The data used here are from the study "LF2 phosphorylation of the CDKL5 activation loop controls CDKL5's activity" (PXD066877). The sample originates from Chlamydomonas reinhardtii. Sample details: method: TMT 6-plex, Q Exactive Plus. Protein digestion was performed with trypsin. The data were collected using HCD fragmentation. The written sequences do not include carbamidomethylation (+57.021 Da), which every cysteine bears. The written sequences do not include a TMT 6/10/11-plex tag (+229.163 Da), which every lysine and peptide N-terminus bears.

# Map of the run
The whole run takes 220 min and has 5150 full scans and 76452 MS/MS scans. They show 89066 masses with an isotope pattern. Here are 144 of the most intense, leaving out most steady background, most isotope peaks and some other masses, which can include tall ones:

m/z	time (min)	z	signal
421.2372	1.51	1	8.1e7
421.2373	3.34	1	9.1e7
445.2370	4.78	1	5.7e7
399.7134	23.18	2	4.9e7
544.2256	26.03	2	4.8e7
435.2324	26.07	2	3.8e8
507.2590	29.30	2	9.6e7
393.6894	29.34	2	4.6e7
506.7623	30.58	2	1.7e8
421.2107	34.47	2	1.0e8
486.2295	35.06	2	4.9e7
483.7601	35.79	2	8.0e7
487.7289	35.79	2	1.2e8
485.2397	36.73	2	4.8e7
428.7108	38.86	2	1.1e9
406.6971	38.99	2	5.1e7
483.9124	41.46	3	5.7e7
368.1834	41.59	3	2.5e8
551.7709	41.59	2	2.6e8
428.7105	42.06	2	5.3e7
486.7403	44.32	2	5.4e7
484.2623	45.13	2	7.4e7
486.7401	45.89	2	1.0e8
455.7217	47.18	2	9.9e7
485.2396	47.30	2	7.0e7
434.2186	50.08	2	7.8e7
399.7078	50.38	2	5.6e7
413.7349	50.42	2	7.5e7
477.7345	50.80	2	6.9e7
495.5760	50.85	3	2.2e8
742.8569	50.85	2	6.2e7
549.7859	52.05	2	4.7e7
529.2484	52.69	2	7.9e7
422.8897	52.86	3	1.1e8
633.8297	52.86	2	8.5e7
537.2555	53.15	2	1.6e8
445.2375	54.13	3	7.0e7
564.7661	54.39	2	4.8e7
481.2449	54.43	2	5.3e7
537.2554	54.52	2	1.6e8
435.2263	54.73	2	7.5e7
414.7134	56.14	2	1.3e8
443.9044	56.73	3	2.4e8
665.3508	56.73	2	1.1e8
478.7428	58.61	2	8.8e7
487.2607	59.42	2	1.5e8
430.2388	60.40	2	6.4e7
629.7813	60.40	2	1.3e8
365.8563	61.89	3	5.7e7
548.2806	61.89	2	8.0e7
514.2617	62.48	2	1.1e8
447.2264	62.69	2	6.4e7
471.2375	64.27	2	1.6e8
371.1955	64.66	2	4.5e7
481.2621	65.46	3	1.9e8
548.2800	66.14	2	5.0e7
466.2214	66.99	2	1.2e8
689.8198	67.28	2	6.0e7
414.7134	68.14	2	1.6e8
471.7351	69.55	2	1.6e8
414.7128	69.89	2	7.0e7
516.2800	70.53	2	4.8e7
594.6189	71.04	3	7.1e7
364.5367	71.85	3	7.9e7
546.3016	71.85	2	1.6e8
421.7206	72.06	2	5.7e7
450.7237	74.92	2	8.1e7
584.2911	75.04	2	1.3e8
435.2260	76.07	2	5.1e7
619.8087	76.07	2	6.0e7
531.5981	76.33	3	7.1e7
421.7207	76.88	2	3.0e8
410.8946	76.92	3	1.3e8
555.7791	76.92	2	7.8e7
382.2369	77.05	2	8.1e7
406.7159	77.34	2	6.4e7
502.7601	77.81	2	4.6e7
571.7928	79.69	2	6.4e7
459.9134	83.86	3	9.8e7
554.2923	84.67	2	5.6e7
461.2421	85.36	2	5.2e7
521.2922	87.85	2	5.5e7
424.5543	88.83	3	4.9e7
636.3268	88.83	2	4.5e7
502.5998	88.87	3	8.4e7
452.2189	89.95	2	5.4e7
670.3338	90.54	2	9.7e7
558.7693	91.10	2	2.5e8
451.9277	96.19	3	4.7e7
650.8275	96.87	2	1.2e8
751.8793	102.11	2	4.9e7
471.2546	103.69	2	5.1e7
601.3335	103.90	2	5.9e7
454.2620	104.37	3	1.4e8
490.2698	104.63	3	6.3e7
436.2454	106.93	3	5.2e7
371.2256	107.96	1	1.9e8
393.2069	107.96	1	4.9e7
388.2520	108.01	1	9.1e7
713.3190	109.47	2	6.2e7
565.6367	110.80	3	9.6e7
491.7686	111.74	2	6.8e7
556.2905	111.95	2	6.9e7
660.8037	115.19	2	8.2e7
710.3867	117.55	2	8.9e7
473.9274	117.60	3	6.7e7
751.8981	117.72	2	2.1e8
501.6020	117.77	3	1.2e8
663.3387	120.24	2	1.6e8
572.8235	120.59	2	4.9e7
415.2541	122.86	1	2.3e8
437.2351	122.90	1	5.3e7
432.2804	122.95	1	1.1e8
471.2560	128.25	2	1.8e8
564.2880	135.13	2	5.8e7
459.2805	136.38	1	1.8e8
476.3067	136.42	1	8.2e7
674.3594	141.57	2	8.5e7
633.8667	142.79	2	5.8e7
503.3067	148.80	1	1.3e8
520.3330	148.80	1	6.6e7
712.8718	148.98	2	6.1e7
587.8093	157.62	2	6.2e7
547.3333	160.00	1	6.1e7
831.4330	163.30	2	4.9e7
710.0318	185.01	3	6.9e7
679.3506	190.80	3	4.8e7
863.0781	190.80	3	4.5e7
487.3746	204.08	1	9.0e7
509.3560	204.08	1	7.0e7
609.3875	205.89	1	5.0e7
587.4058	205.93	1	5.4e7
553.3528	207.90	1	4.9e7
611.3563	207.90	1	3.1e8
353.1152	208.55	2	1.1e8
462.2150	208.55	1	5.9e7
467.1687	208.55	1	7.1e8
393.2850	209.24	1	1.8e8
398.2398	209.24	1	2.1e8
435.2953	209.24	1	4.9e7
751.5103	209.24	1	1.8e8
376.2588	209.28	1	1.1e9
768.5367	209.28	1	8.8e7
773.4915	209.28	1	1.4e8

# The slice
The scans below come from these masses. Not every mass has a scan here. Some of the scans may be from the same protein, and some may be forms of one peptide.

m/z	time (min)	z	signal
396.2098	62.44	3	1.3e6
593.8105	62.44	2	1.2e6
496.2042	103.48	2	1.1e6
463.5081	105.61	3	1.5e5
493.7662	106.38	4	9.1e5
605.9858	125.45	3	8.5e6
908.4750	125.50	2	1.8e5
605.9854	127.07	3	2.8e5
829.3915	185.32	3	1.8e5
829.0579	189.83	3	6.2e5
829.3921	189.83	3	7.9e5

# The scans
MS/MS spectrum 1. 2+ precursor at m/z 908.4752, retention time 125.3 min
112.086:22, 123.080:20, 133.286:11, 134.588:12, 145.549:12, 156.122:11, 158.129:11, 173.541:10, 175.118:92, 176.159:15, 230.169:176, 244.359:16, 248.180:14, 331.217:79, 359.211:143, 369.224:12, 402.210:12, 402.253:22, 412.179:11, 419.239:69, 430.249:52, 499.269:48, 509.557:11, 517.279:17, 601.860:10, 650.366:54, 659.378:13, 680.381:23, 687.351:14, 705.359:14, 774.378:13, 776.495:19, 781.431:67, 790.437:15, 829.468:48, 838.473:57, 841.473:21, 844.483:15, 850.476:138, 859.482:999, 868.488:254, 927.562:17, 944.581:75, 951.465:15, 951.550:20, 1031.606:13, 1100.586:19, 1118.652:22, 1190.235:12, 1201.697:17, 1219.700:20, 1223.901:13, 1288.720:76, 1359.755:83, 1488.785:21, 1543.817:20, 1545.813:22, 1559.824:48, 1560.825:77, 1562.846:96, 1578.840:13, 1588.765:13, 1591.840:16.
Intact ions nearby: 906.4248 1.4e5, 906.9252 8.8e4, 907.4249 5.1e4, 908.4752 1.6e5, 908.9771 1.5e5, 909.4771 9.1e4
Top candidate: EAST[+79.9663]SSPAKPFR (0.40); else EAS[+79.9663]TSSPAKPFR (0.35); else EASTSS[+79.9663]PAKPFR (0.20)
The site of the modification is ambiguous.
Fragment matches (top candidate):
175.118 → y1
419.239 → y3
776.495 → y4
944.581 → y6
1031.606 → y7
1118.652 → y8
359.211 → b1
430.249 → b2
517.279 → b3
402.210 → y3-NH3
927.562 → y6-NH3
1201.697 → y9-H3PO4
1288.720 → y10-H3PO4
1359.755 → y11-H3PO4
680.381 → y11-H3PO4²⁺
499.269 → b3-H2O
687.351 → b5-H3PO4
774.378 → b6-H3PO4
650.366 → b9-H3PO4²⁺
331.217 → a1
402.253 → a2
859.482 → parent-H3PO4²⁺
112.086 → imm. R-NH3
230.169 → cleaved tag

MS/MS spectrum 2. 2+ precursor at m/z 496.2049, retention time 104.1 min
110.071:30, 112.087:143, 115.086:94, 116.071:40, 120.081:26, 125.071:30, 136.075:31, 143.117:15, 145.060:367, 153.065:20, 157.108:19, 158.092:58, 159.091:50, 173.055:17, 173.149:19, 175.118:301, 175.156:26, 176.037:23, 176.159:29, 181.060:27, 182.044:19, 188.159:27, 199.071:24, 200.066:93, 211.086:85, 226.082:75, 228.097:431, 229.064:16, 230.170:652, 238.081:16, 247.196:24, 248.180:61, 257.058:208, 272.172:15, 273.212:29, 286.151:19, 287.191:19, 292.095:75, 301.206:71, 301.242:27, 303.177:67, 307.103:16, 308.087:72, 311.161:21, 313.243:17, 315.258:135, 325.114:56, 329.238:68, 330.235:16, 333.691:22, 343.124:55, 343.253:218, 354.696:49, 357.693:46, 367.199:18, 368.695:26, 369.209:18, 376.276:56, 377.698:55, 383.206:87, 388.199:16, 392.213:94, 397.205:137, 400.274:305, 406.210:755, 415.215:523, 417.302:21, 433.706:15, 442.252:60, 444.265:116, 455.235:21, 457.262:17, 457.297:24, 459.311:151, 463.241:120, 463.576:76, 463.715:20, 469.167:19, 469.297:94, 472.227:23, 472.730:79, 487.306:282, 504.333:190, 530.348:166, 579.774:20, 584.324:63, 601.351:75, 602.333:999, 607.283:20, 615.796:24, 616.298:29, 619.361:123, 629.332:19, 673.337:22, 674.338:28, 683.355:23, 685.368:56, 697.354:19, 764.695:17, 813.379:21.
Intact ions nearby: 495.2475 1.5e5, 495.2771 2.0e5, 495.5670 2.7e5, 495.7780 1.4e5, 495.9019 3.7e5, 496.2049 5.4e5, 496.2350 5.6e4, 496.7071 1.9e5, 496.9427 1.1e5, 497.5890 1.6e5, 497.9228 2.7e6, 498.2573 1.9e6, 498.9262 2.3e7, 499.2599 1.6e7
Top candidate: LGSDM[+15.9949]S[+79.9663]G (0.95)
Fragment matches:
343.253 → b1
400.274 → b2
487.306 → b3
602.333 → b4
145.060 → y2-H3PO4
292.095 → y3-H3PO4
469.297 → b3-H2O
584.324 → b4-H2O
685.368 → b5-CH4SO
315.258 → a1
459.311 → a3
230.170 → cleaved tag

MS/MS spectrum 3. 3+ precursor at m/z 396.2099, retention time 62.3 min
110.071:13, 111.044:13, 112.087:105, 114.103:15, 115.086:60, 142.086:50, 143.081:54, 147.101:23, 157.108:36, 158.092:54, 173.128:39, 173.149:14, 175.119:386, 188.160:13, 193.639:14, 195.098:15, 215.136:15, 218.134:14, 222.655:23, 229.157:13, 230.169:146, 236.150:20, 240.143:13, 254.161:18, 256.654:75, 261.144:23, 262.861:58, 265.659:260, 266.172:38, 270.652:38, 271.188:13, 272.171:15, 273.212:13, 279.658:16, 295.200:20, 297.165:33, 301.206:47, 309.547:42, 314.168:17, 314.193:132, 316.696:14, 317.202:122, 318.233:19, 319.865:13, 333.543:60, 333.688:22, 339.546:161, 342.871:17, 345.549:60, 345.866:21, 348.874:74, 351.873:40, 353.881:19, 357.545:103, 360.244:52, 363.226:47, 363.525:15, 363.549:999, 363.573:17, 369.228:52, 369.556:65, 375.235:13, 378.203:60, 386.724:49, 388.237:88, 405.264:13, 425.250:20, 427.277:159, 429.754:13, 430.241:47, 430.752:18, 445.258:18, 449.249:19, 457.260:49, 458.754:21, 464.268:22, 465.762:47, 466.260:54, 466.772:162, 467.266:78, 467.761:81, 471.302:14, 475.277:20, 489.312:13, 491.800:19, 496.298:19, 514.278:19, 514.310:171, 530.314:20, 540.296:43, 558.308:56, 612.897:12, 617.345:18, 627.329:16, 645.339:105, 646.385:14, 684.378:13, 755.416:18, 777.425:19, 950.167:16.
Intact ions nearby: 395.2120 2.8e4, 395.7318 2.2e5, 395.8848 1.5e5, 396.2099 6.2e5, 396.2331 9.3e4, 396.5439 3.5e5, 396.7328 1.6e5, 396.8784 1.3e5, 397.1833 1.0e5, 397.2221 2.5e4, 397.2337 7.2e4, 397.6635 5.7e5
Top candidate: SAS[+79.9663]TSIRR (0.85); else SAST[+79.9663]SIRR (0.10)
The site of the modification is ambiguous.
Fragment matches (top candidate):
175.119 → y1
222.655 → y3²⁺
266.172 → y4²⁺
316.696 → y5²⁺
317.202 → b1
388.237 → b2
157.108 → y1-H2O
158.092 → y1-NH3
314.193 → y2-NH3
427.277 → y3-NH3
514.310 → y4-NH3
386.724 → y7-H3PO4²⁺
457.260 → b3-H3PO4
558.308 → b4-H3PO4
645.339 → b5-H3PO4
360.244 → a2
363.549 → parent-H3PO4³⁺
112.087 → imm. R-NH3
230.169 → cleaved tag

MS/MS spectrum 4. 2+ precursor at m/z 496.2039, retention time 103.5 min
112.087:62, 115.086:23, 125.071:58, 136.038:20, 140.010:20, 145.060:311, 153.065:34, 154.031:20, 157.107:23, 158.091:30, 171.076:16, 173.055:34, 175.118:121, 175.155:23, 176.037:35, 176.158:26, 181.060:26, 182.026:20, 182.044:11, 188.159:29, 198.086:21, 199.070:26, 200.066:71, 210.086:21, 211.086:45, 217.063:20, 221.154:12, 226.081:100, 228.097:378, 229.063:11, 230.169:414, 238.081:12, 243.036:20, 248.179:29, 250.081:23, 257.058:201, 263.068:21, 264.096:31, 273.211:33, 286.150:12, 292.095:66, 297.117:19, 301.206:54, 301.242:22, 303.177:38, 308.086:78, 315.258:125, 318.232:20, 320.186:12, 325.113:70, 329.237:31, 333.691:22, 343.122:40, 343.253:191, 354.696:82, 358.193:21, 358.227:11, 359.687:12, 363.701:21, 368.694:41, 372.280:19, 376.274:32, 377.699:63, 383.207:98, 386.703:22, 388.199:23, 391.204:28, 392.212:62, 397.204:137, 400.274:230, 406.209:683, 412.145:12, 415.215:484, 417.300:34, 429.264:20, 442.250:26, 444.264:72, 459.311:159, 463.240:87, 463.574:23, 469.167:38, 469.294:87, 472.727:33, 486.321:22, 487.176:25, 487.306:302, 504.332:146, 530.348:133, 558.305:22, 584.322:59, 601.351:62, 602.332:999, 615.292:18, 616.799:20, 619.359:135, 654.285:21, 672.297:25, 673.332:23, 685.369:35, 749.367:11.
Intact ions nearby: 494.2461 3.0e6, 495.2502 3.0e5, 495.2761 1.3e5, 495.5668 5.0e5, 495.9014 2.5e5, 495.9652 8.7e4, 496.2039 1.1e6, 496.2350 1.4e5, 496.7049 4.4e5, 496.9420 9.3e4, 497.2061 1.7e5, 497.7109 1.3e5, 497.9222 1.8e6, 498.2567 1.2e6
Same precursor as scan 2. The peaks in common include scan 2's b1, b2, b3 and b4.
Top candidate: LGSDM[+15.9949]S[+79.9663]G (0.99)
Fragment matches:
243.036 → y2
343.253 → b1
400.274 → b2
487.306 → b3
602.332 → b4
749.367 → b5
145.060 → y2-H3PO4
292.095 → y3-H3PO4
469.294 → b3-H2O
584.322 → b4-H2O
685.369 → b5-CH4SO
315.258 → a1
372.280 → a2
459.311 → a3
230.169 → cleaved tag

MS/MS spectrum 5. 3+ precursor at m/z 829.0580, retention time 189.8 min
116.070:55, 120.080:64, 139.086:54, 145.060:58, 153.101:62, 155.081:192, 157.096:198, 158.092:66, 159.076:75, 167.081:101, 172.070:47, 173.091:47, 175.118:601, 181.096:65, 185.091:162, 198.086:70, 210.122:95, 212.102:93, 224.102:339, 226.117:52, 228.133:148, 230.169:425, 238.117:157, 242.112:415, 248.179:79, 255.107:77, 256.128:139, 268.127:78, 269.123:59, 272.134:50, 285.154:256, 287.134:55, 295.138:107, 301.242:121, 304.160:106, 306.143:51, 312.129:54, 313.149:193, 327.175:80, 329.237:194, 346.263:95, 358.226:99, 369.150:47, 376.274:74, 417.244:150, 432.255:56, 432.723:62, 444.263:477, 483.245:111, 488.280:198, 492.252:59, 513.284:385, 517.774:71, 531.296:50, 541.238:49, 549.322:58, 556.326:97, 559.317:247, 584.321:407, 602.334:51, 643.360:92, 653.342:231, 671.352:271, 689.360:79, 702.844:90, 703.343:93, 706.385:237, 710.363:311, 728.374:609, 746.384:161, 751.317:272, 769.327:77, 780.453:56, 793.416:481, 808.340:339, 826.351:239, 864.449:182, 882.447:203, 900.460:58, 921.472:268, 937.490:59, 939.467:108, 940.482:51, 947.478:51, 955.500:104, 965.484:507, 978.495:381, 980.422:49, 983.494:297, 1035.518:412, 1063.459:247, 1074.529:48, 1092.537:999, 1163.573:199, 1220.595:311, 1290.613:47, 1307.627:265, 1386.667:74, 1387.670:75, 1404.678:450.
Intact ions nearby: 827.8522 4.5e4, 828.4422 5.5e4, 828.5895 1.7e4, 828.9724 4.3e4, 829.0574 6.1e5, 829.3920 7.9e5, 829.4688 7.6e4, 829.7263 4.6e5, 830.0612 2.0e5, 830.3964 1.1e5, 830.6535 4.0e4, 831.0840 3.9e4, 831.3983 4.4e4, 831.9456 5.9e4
Top candidate: VDS[+79.9663]ASGPGTPSGAGGGGASFAALER (0.80); else VDSAS[+79.9663]GPGTPSGAGGGGASFAALER (0.15)
The site of the modification is ambiguous.
Fragment matches (top candidate):
175.118 → y1
304.160 → y2
417.244 → y3
488.280 → y4
559.317 → y5
706.385 → y6
793.416 → y7
864.449 → y8
921.472 → y9
978.495 → y10
1035.518 → y11
1092.537 → y12
1163.573 → y13
1220.595 → y14
1307.627 → y15
1404.678 → y16
702.844 → y16²⁺
329.237 → b1
444.263 → b2
769.327 → b5
826.351 → b6
980.422 → b8
158.092 → y1-NH3
287.134 → y2-NH3
689.360 → y6-NH3
1074.529 → y12-H2O
1386.667 → y16-H2O
513.284 → b3-H3PO4
584.321 → b4-H3PO4
671.352 → b5-H3PO4
751.317 → b5-H2O
728.374 → b6-H3PO4
808.340 → b6-H2O
882.447 → b8-H3PO4
983.494 → b9-H3PO4
1063.459 → b9-H2O
301.242 → a1
145.060 → int. SG
155.081 → int. GP
157.096 → int. PS-CO
159.076 → int. AS
167.081 → int. PS-H2O
172.070 → int. GGG
185.091 → int. PS
212.102 → int. GPG
224.102 → int. SGP-H2O
238.117 → int. PGT-H2O
242.112 → int. SGP
256.128 → int. PGT
306.143 → int. ASF
313.149 → int. ASGP
120.080 → imm. F
230.169 → cleaved tag
703.343 → y16²⁺ iso1
1387.670 → y16-H2O iso1

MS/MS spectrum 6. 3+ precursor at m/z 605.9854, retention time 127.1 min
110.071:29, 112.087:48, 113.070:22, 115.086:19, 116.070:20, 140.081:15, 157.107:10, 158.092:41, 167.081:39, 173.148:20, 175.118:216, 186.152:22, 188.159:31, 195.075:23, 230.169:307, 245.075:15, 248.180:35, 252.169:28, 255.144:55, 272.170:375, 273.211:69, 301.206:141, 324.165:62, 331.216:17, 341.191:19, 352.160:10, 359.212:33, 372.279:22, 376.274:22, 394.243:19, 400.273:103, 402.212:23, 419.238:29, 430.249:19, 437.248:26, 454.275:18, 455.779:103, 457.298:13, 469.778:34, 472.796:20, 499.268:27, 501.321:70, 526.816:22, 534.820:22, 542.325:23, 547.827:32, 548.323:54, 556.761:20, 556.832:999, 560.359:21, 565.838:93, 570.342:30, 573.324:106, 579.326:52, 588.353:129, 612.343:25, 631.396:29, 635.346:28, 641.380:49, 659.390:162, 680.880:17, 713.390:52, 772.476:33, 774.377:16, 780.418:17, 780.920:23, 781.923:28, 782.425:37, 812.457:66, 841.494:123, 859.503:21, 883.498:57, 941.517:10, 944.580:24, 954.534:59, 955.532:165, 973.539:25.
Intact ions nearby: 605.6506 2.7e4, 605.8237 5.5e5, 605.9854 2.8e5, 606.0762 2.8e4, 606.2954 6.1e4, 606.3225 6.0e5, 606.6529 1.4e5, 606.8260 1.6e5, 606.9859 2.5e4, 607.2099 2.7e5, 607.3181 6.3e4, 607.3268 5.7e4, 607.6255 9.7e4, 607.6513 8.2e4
Top candidate: EASTSS[+79.9663]PAKPFR (0.45); else EAS[+79.9663]TSSPAKPFR (0.20); else EASTS[+79.9663]SPAKPFR (0.15); else EAST[+79.9663]SSPAKPFR (0.10)
The site of the modification is ambiguous.
Fragment matches (top candidate):
175.118 → y1
419.238 → y3
944.580 → y6
472.796 → y6²⁺
359.212 → b1
430.249 → b2
157.107 → y1-H2O
158.092 → y1-NH3
402.212 → y3-NH3
499.268 → b3-H2O
774.377 → b6-H3PO4
331.216 → a1
573.324 → parent-H3PO4³⁺
112.087 → imm. R-NH3
230.169 → cleaved tag

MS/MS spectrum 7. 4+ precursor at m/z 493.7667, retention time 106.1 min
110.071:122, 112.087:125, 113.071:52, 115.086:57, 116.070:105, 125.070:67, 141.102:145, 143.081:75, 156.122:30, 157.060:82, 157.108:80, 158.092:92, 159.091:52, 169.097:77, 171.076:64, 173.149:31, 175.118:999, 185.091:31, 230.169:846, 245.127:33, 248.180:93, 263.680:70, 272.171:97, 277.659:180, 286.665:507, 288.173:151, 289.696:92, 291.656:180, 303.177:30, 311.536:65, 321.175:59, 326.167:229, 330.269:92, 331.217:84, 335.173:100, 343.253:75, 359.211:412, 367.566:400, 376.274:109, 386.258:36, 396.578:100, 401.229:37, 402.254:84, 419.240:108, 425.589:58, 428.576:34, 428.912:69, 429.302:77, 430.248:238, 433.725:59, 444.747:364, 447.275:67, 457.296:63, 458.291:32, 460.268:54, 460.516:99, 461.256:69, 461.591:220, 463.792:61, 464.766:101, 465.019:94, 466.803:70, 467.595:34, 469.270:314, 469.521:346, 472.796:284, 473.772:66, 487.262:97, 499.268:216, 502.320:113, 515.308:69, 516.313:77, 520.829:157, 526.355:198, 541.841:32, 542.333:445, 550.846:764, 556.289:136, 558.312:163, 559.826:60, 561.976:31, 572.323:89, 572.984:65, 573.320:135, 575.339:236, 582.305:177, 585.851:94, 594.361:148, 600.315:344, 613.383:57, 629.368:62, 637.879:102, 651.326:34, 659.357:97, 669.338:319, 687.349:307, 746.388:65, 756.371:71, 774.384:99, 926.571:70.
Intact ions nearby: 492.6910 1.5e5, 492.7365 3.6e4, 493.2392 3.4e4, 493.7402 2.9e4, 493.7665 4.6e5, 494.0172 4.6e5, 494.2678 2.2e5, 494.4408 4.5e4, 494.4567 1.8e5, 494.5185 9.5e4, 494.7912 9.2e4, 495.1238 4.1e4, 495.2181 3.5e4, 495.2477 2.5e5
Top candidate: EAS[+79.9663]TSSPAKPFRR (0.75); else EAST[+79.9663]SSPAKPFRR (0.20)
The site of the modification is ambiguous.
Fragment matches (top candidate):
175.118 → y1
331.217 → y2
575.339 → y4
288.173 → y4²⁺
466.803 → y5²⁺
311.536 → y5³⁺
502.320 → y6²⁺
550.846 → y7²⁺
367.566 → y7³⁺
594.361 → y8²⁺
396.578 → y8³⁺
637.879 → y9²⁺
425.589 → y9³⁺
359.211 → b1
430.248 → b2
157.108 → y1-H2O
158.092 → y1-NH3
461.256 → y3-NH3
558.312 → y4-NH3
458.291 → y5-NH3²⁺
542.333 → y7-NH3²⁺
585.851 → y8-NH3²⁺
629.368 → y9-NH3²⁺
499.268 → b3-H3PO4
600.315 → b4-H3PO4
687.349 → b5-H3PO4
774.384 → b6-H3PO4
402.254 → a2
469.270 → parent-H3PO4⁴⁺
141.102 → int. PA-CO
169.097 → int. PA
185.091 → int. SP
245.127 → int. PF
401.229 → int. PFR
429.302 → int. AK
526.355 → int. PAK
613.383 → int. SPAK
926.571 → int. PAKPFR
112.087 → imm. R-NH3
230.169 → cleaved tag
469.521 → parent-H3PO4⁴⁺ iso1

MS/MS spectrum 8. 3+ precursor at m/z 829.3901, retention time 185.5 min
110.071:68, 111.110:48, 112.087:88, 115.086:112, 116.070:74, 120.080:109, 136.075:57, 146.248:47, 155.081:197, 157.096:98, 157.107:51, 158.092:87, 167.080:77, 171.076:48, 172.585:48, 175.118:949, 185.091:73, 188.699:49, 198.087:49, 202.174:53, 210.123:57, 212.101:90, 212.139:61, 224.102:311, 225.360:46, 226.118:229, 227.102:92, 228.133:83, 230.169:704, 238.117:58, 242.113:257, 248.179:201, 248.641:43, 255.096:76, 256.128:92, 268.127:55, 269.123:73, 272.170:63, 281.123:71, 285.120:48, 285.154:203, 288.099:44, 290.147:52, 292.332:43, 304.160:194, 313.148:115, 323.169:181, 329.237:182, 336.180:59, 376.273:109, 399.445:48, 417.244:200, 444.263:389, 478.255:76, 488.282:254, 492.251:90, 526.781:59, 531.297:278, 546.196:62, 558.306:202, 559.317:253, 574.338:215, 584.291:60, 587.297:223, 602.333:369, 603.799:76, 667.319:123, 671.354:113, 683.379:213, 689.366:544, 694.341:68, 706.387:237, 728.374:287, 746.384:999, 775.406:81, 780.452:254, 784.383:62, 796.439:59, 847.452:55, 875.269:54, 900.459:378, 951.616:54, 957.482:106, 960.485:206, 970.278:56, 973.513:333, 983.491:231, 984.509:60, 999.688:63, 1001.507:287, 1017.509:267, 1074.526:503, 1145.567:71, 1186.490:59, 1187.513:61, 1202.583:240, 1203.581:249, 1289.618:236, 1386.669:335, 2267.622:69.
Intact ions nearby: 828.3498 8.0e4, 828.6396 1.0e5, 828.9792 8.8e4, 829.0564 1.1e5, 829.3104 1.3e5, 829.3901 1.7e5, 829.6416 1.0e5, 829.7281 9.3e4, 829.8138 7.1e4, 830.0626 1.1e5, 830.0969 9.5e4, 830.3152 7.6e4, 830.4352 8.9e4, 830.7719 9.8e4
Top candidate: VDSASGPGTPSGAGGGGAS[+79.9663]FAALER picked at isotope +1 (0.99)
Fragment matches:
175.118 → y1
304.160 → y2
417.244 → y3
488.282 → y4
559.317 → y5
706.387 → y6
329.237 → b1
444.263 → b2
531.297 → b3
602.333 → b4
689.366 → b5
746.384 → b6
900.459 → b8
1001.507 → b9
157.107 → y1-H2O
158.092 → y1-NH3
775.406 → y7-H3PO4
960.485 → y10-H3PO4
1017.509 → y11-H3PO4
1074.526 → y12-H3PO4
1145.567 → y13-H3PO4
1202.583 → y14-H3PO4
1289.618 → y15-H3PO4
1386.669 → y16-H3PO4
671.354 → b5-H2O
728.374 → b6-H2O
983.491 → b9-H2O
574.338 → a4
973.513 → a9
155.081 → int. GP
157.096 → int. PS-CO
167.080 → int. PS-H2O
185.091 → int. PS
212.101 → int. GPG
224.102 → int. SGP-H2O
238.117 → int. PGT-H2O
242.113 → int. SGP
256.128 → int. PGT
290.147 → int. FAA
313.148 → int. ASGP
112.087 → imm. R-NH3
120.080 → imm. F
230.169 → cleaved tag
1203.581 → y14-H3PO4 iso1

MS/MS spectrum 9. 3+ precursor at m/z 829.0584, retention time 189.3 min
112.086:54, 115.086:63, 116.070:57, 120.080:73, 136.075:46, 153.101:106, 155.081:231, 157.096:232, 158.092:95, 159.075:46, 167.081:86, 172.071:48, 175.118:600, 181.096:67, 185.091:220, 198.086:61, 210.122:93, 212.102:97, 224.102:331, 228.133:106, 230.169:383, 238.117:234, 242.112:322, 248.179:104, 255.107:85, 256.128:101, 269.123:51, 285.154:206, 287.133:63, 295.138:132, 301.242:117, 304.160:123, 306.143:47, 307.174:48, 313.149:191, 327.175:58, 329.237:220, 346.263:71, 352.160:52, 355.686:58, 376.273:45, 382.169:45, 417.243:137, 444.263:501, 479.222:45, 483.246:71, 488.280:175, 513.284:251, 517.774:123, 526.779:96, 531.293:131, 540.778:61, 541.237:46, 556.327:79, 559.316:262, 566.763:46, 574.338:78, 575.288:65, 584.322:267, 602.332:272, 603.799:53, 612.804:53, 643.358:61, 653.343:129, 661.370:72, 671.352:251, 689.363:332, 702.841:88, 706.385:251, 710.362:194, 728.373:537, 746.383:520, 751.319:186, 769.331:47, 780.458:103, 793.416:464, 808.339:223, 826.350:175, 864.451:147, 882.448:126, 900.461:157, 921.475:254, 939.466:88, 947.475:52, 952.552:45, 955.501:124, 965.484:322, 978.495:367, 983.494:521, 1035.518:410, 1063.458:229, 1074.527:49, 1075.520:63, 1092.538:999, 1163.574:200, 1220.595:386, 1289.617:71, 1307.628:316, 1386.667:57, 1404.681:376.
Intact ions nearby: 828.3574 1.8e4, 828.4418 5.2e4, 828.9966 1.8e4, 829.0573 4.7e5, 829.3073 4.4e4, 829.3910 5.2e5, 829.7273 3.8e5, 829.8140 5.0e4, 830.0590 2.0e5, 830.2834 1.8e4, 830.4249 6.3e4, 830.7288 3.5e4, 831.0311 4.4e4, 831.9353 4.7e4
Top candidate: VDSASGPGT[+79.9663]PSGAGGGGASFAALER (0.60); else VDSAS[+79.9663]GPGTPSGAGGGGASFAALER (0.30); else VDS[+79.9663]ASGPGTPSGAGGGGASFAALER (0.10)
The site of the modification is ambiguous.
Fragment matches (top candidate):
175.118 → y1
304.160 → y2
417.243 → y3
488.280 → y4
559.316 → y5
706.385 → y6
793.416 → y7
864.451 → y8
921.475 → y9
978.495 → y10
1035.518 → y11
1092.538 → y12
1163.574 → y13
1220.595 → y14
1307.628 → y15
1404.681 → y16
702.841 → y16²⁺
329.237 → b1
444.263 → b2
531.293 → b3
602.332 → b4
689.363 → b5
746.383 → b6
900.461 → b8
158.092 → y1-NH3
287.133 → y2-NH3
1074.527 → y12-H2O
1075.520 → y12-NH3
1289.617 → y15-H2O
1386.667 → y16-H2O
513.284 → b3-H2O
584.322 → b4-H2O
671.352 → b5-H2O
728.373 → b6-H2O
882.448 → b8-H2O
983.494 → b9-H3PO4
1063.458 → b9-H2O
301.242 → a1
574.338 → a4
661.370 → a5
155.081 → int. GP
157.096 → int. PS-CO
159.075 → int. SA
167.081 → int. PS-H2O
172.071 → int. GGG
185.091 → int. PS
212.102 → int. GPG
224.102 → int. SGP-H2O
242.112 → int. SGP
306.143 → int. ASF
313.149 → int. ASGP
112.086 → imm. R-NH3
120.080 → imm. F
230.169 → cleaved tag

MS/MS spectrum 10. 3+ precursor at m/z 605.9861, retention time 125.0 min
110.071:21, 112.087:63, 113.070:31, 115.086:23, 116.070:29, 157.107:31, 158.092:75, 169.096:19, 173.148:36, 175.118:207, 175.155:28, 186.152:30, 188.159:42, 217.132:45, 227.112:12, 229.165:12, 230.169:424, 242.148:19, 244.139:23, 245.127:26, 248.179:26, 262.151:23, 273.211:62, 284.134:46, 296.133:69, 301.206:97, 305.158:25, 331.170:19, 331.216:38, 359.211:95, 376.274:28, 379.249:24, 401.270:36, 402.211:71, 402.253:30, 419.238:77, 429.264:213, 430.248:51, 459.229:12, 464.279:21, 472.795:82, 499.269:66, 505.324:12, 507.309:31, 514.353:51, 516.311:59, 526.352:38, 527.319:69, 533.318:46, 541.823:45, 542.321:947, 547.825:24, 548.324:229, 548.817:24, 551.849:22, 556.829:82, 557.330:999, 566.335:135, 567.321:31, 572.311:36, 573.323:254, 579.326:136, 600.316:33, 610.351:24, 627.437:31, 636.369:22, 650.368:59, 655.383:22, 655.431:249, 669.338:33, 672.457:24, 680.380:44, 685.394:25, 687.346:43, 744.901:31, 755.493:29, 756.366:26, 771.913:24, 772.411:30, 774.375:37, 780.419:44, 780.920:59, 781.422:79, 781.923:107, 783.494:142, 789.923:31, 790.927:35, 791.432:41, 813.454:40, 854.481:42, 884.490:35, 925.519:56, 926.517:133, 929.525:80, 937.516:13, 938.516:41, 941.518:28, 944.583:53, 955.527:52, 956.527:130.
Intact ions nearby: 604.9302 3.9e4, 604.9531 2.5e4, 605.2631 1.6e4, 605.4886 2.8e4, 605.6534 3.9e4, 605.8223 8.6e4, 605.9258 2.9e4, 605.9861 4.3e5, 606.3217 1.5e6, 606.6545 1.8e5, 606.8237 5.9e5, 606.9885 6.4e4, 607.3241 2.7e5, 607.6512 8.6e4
Top candidate: EAS[+79.9663]TSSPAKPFR (0.85)
Fragment matches:
175.118 → y1
419.238 → y3
944.583 → y6
472.795 → y6²⁺
516.311 → y7²⁺
610.351 → y9²⁺
359.211 → b1
430.248 → b2
157.107 → y1-H2O
158.092 → y1-NH3
305.158 → y2-NH3
402.211 → y3-NH3
464.279 → y6-NH3²⁺
507.309 → y7-H2O²⁺
680.380 → y11-H3PO4²⁺
499.269 → b3-H3PO4
687.346 → b5-H3PO4
774.375 → b6-H3PO4
650.368 → b9-H3PO4²⁺
331.216 → a1
402.253 → a2
573.323 → parent-H3PO4³⁺
112.087 → imm. R-NH3
230.169 → cleaved tag

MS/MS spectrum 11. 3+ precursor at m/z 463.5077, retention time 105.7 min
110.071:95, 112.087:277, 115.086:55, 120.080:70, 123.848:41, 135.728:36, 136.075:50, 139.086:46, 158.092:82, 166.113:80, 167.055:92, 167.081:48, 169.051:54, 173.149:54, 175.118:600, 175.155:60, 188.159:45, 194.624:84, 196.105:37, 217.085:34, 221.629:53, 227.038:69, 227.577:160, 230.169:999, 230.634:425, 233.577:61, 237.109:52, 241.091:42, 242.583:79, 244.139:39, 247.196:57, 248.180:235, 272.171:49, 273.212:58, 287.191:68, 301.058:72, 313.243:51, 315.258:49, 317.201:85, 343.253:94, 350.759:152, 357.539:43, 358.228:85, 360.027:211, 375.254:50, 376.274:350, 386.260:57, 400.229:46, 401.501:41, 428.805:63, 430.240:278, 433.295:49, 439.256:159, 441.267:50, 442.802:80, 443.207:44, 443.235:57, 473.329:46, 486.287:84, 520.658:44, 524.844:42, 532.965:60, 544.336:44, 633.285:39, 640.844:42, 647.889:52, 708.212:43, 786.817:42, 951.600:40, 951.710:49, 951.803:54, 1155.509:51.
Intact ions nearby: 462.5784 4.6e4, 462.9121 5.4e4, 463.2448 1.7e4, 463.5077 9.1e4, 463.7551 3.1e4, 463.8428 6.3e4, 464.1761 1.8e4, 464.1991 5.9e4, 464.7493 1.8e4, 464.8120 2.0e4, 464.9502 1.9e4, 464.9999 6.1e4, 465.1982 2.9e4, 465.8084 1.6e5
Top candidate: no peptide assigned

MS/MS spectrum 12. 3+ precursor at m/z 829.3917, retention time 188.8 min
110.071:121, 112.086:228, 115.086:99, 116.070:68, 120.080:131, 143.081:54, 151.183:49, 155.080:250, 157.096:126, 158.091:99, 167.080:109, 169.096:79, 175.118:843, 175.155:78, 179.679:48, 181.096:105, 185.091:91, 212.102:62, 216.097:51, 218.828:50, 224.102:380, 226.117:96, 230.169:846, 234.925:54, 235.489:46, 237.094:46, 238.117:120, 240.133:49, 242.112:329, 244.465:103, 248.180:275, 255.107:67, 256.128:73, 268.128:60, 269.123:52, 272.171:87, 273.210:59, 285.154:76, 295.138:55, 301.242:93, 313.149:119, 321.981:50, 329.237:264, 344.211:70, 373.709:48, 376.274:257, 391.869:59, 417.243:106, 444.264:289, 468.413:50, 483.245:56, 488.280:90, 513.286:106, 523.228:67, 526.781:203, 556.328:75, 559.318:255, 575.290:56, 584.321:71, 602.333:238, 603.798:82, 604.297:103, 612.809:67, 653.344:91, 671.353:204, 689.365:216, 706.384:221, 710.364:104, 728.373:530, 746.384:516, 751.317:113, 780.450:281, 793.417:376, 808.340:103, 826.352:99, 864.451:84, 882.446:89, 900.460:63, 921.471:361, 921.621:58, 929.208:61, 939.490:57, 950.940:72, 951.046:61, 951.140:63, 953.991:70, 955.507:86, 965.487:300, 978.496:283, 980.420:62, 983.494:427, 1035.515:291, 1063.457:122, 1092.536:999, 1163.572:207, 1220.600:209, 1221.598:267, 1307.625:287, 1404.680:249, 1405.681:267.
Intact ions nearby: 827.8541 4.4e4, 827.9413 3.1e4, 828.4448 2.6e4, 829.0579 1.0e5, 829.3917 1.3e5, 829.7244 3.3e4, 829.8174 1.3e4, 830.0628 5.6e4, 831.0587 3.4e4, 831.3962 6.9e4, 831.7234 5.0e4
Top candidate: VDSASGPGT[+79.9663]PSGAGGGGASFAALER picked at isotope +1 (0.80); else VDS[+79.9663]ASGPGTPSGAGGGGASFAALER picked at isotope +1 (0.10); else VDSAS[+79.9663]GPGTPSGAGGGGASFAALER picked at isotope +1 (0.10)
The site of the modification is ambiguous.
Fragment matches (top candidate):
175.118 → y1
417.243 → y3
488.280 → y4
559.318 → y5
706.384 → y6
793.417 → y7
864.451 → y8
921.471 → y9
978.496 → y10
1035.515 → y11
1092.536 → y12
1163.572 → y13
1220.600 → y14
1307.625 → y15
1404.680 → y16
329.237 → b1
444.264 → b2
602.333 → b4
689.365 → b5
746.384 → b6
900.460 → b8
158.091 → y1-NH3
513.286 → b3-H2O
584.321 → b4-H2O
671.353 → b5-H2O
728.373 → b6-H2O
882.446 → b8-H2O
983.494 → b9-H3PO4
1063.457 → b9-H2O
301.242 → a1
115.086 → int. AA-CO
143.081 → int. AA
155.080 → int. GP
157.096 → int. PS-CO
167.080 → int. PS-H2O
185.091 → int. PS
212.102 → int. GPG
216.097 → int. ASG
224.102 → int. SGP-H2O
242.112 → int. SGP
313.149 → int. ASGP
112.086 → imm. R-NH3
120.080 → imm. F
230.169 → cleaved tag
1221.598 → y14 iso1
1405.681 → y16 iso1

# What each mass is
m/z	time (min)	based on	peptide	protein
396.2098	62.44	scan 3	SAS[+79.9663]TSIRR (site uncertain)	Uncharacterized protein (A0A2K3CQF5)
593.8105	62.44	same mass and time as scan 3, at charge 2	SAS[+79.9663]TSIRR (site uncertain)	Uncharacterized protein (A0A2K3CQF5)
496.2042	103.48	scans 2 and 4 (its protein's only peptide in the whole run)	LGSDM[+15.9949]S[+79.9663]G	NEDD8-activating enzyme E1 catalytic subunit (A0A2K3D239) (rests on one peptide)
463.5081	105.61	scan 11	unassigned	-
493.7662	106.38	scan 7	EAS[+79.9663]TSSPAKPFRR (site uncertain)	Uncharacterized protein (A0A2K3CQF5)
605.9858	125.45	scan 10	EAS[+79.9663]TSSPAKPFR	Uncharacterized protein (A0A2K3CQF5)
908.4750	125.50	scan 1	EAST[+79.9663]SSPAKPFR (site uncertain)	Uncharacterized protein (A0A2K3CQF5)
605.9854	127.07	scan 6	EASTSS[+79.9663]PAKPFR (site uncertain)	Uncharacterized protein (A0A2K3CQF5)
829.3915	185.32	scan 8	VDSASGPGTPSGAGGGGAS[+79.9663]FAALER picked at isotope +1	Uncharacterized protein (A0A2K3CQF5)
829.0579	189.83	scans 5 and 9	VDS[+79.9663]ASGPGTPSGAGGGGASFAALER (site uncertain)	Uncharacterized protein (A0A2K3CQF5)
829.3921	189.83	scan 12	VDSASGPGT[+79.9663]PSGAGGGGASFAALER picked at isotope +1 (site uncertain)	Uncharacterized protein (A0A2K3CQF5)

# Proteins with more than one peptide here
- Scans 1, 3, 5, 6, 7, 8, 9, 10 and 12: 4 peptides of Uncharacterized protein (CHLRE_17g723200v5, A0A2K3CQF5). These scans cover residues 32-39 and 127-164 of its 443 residues.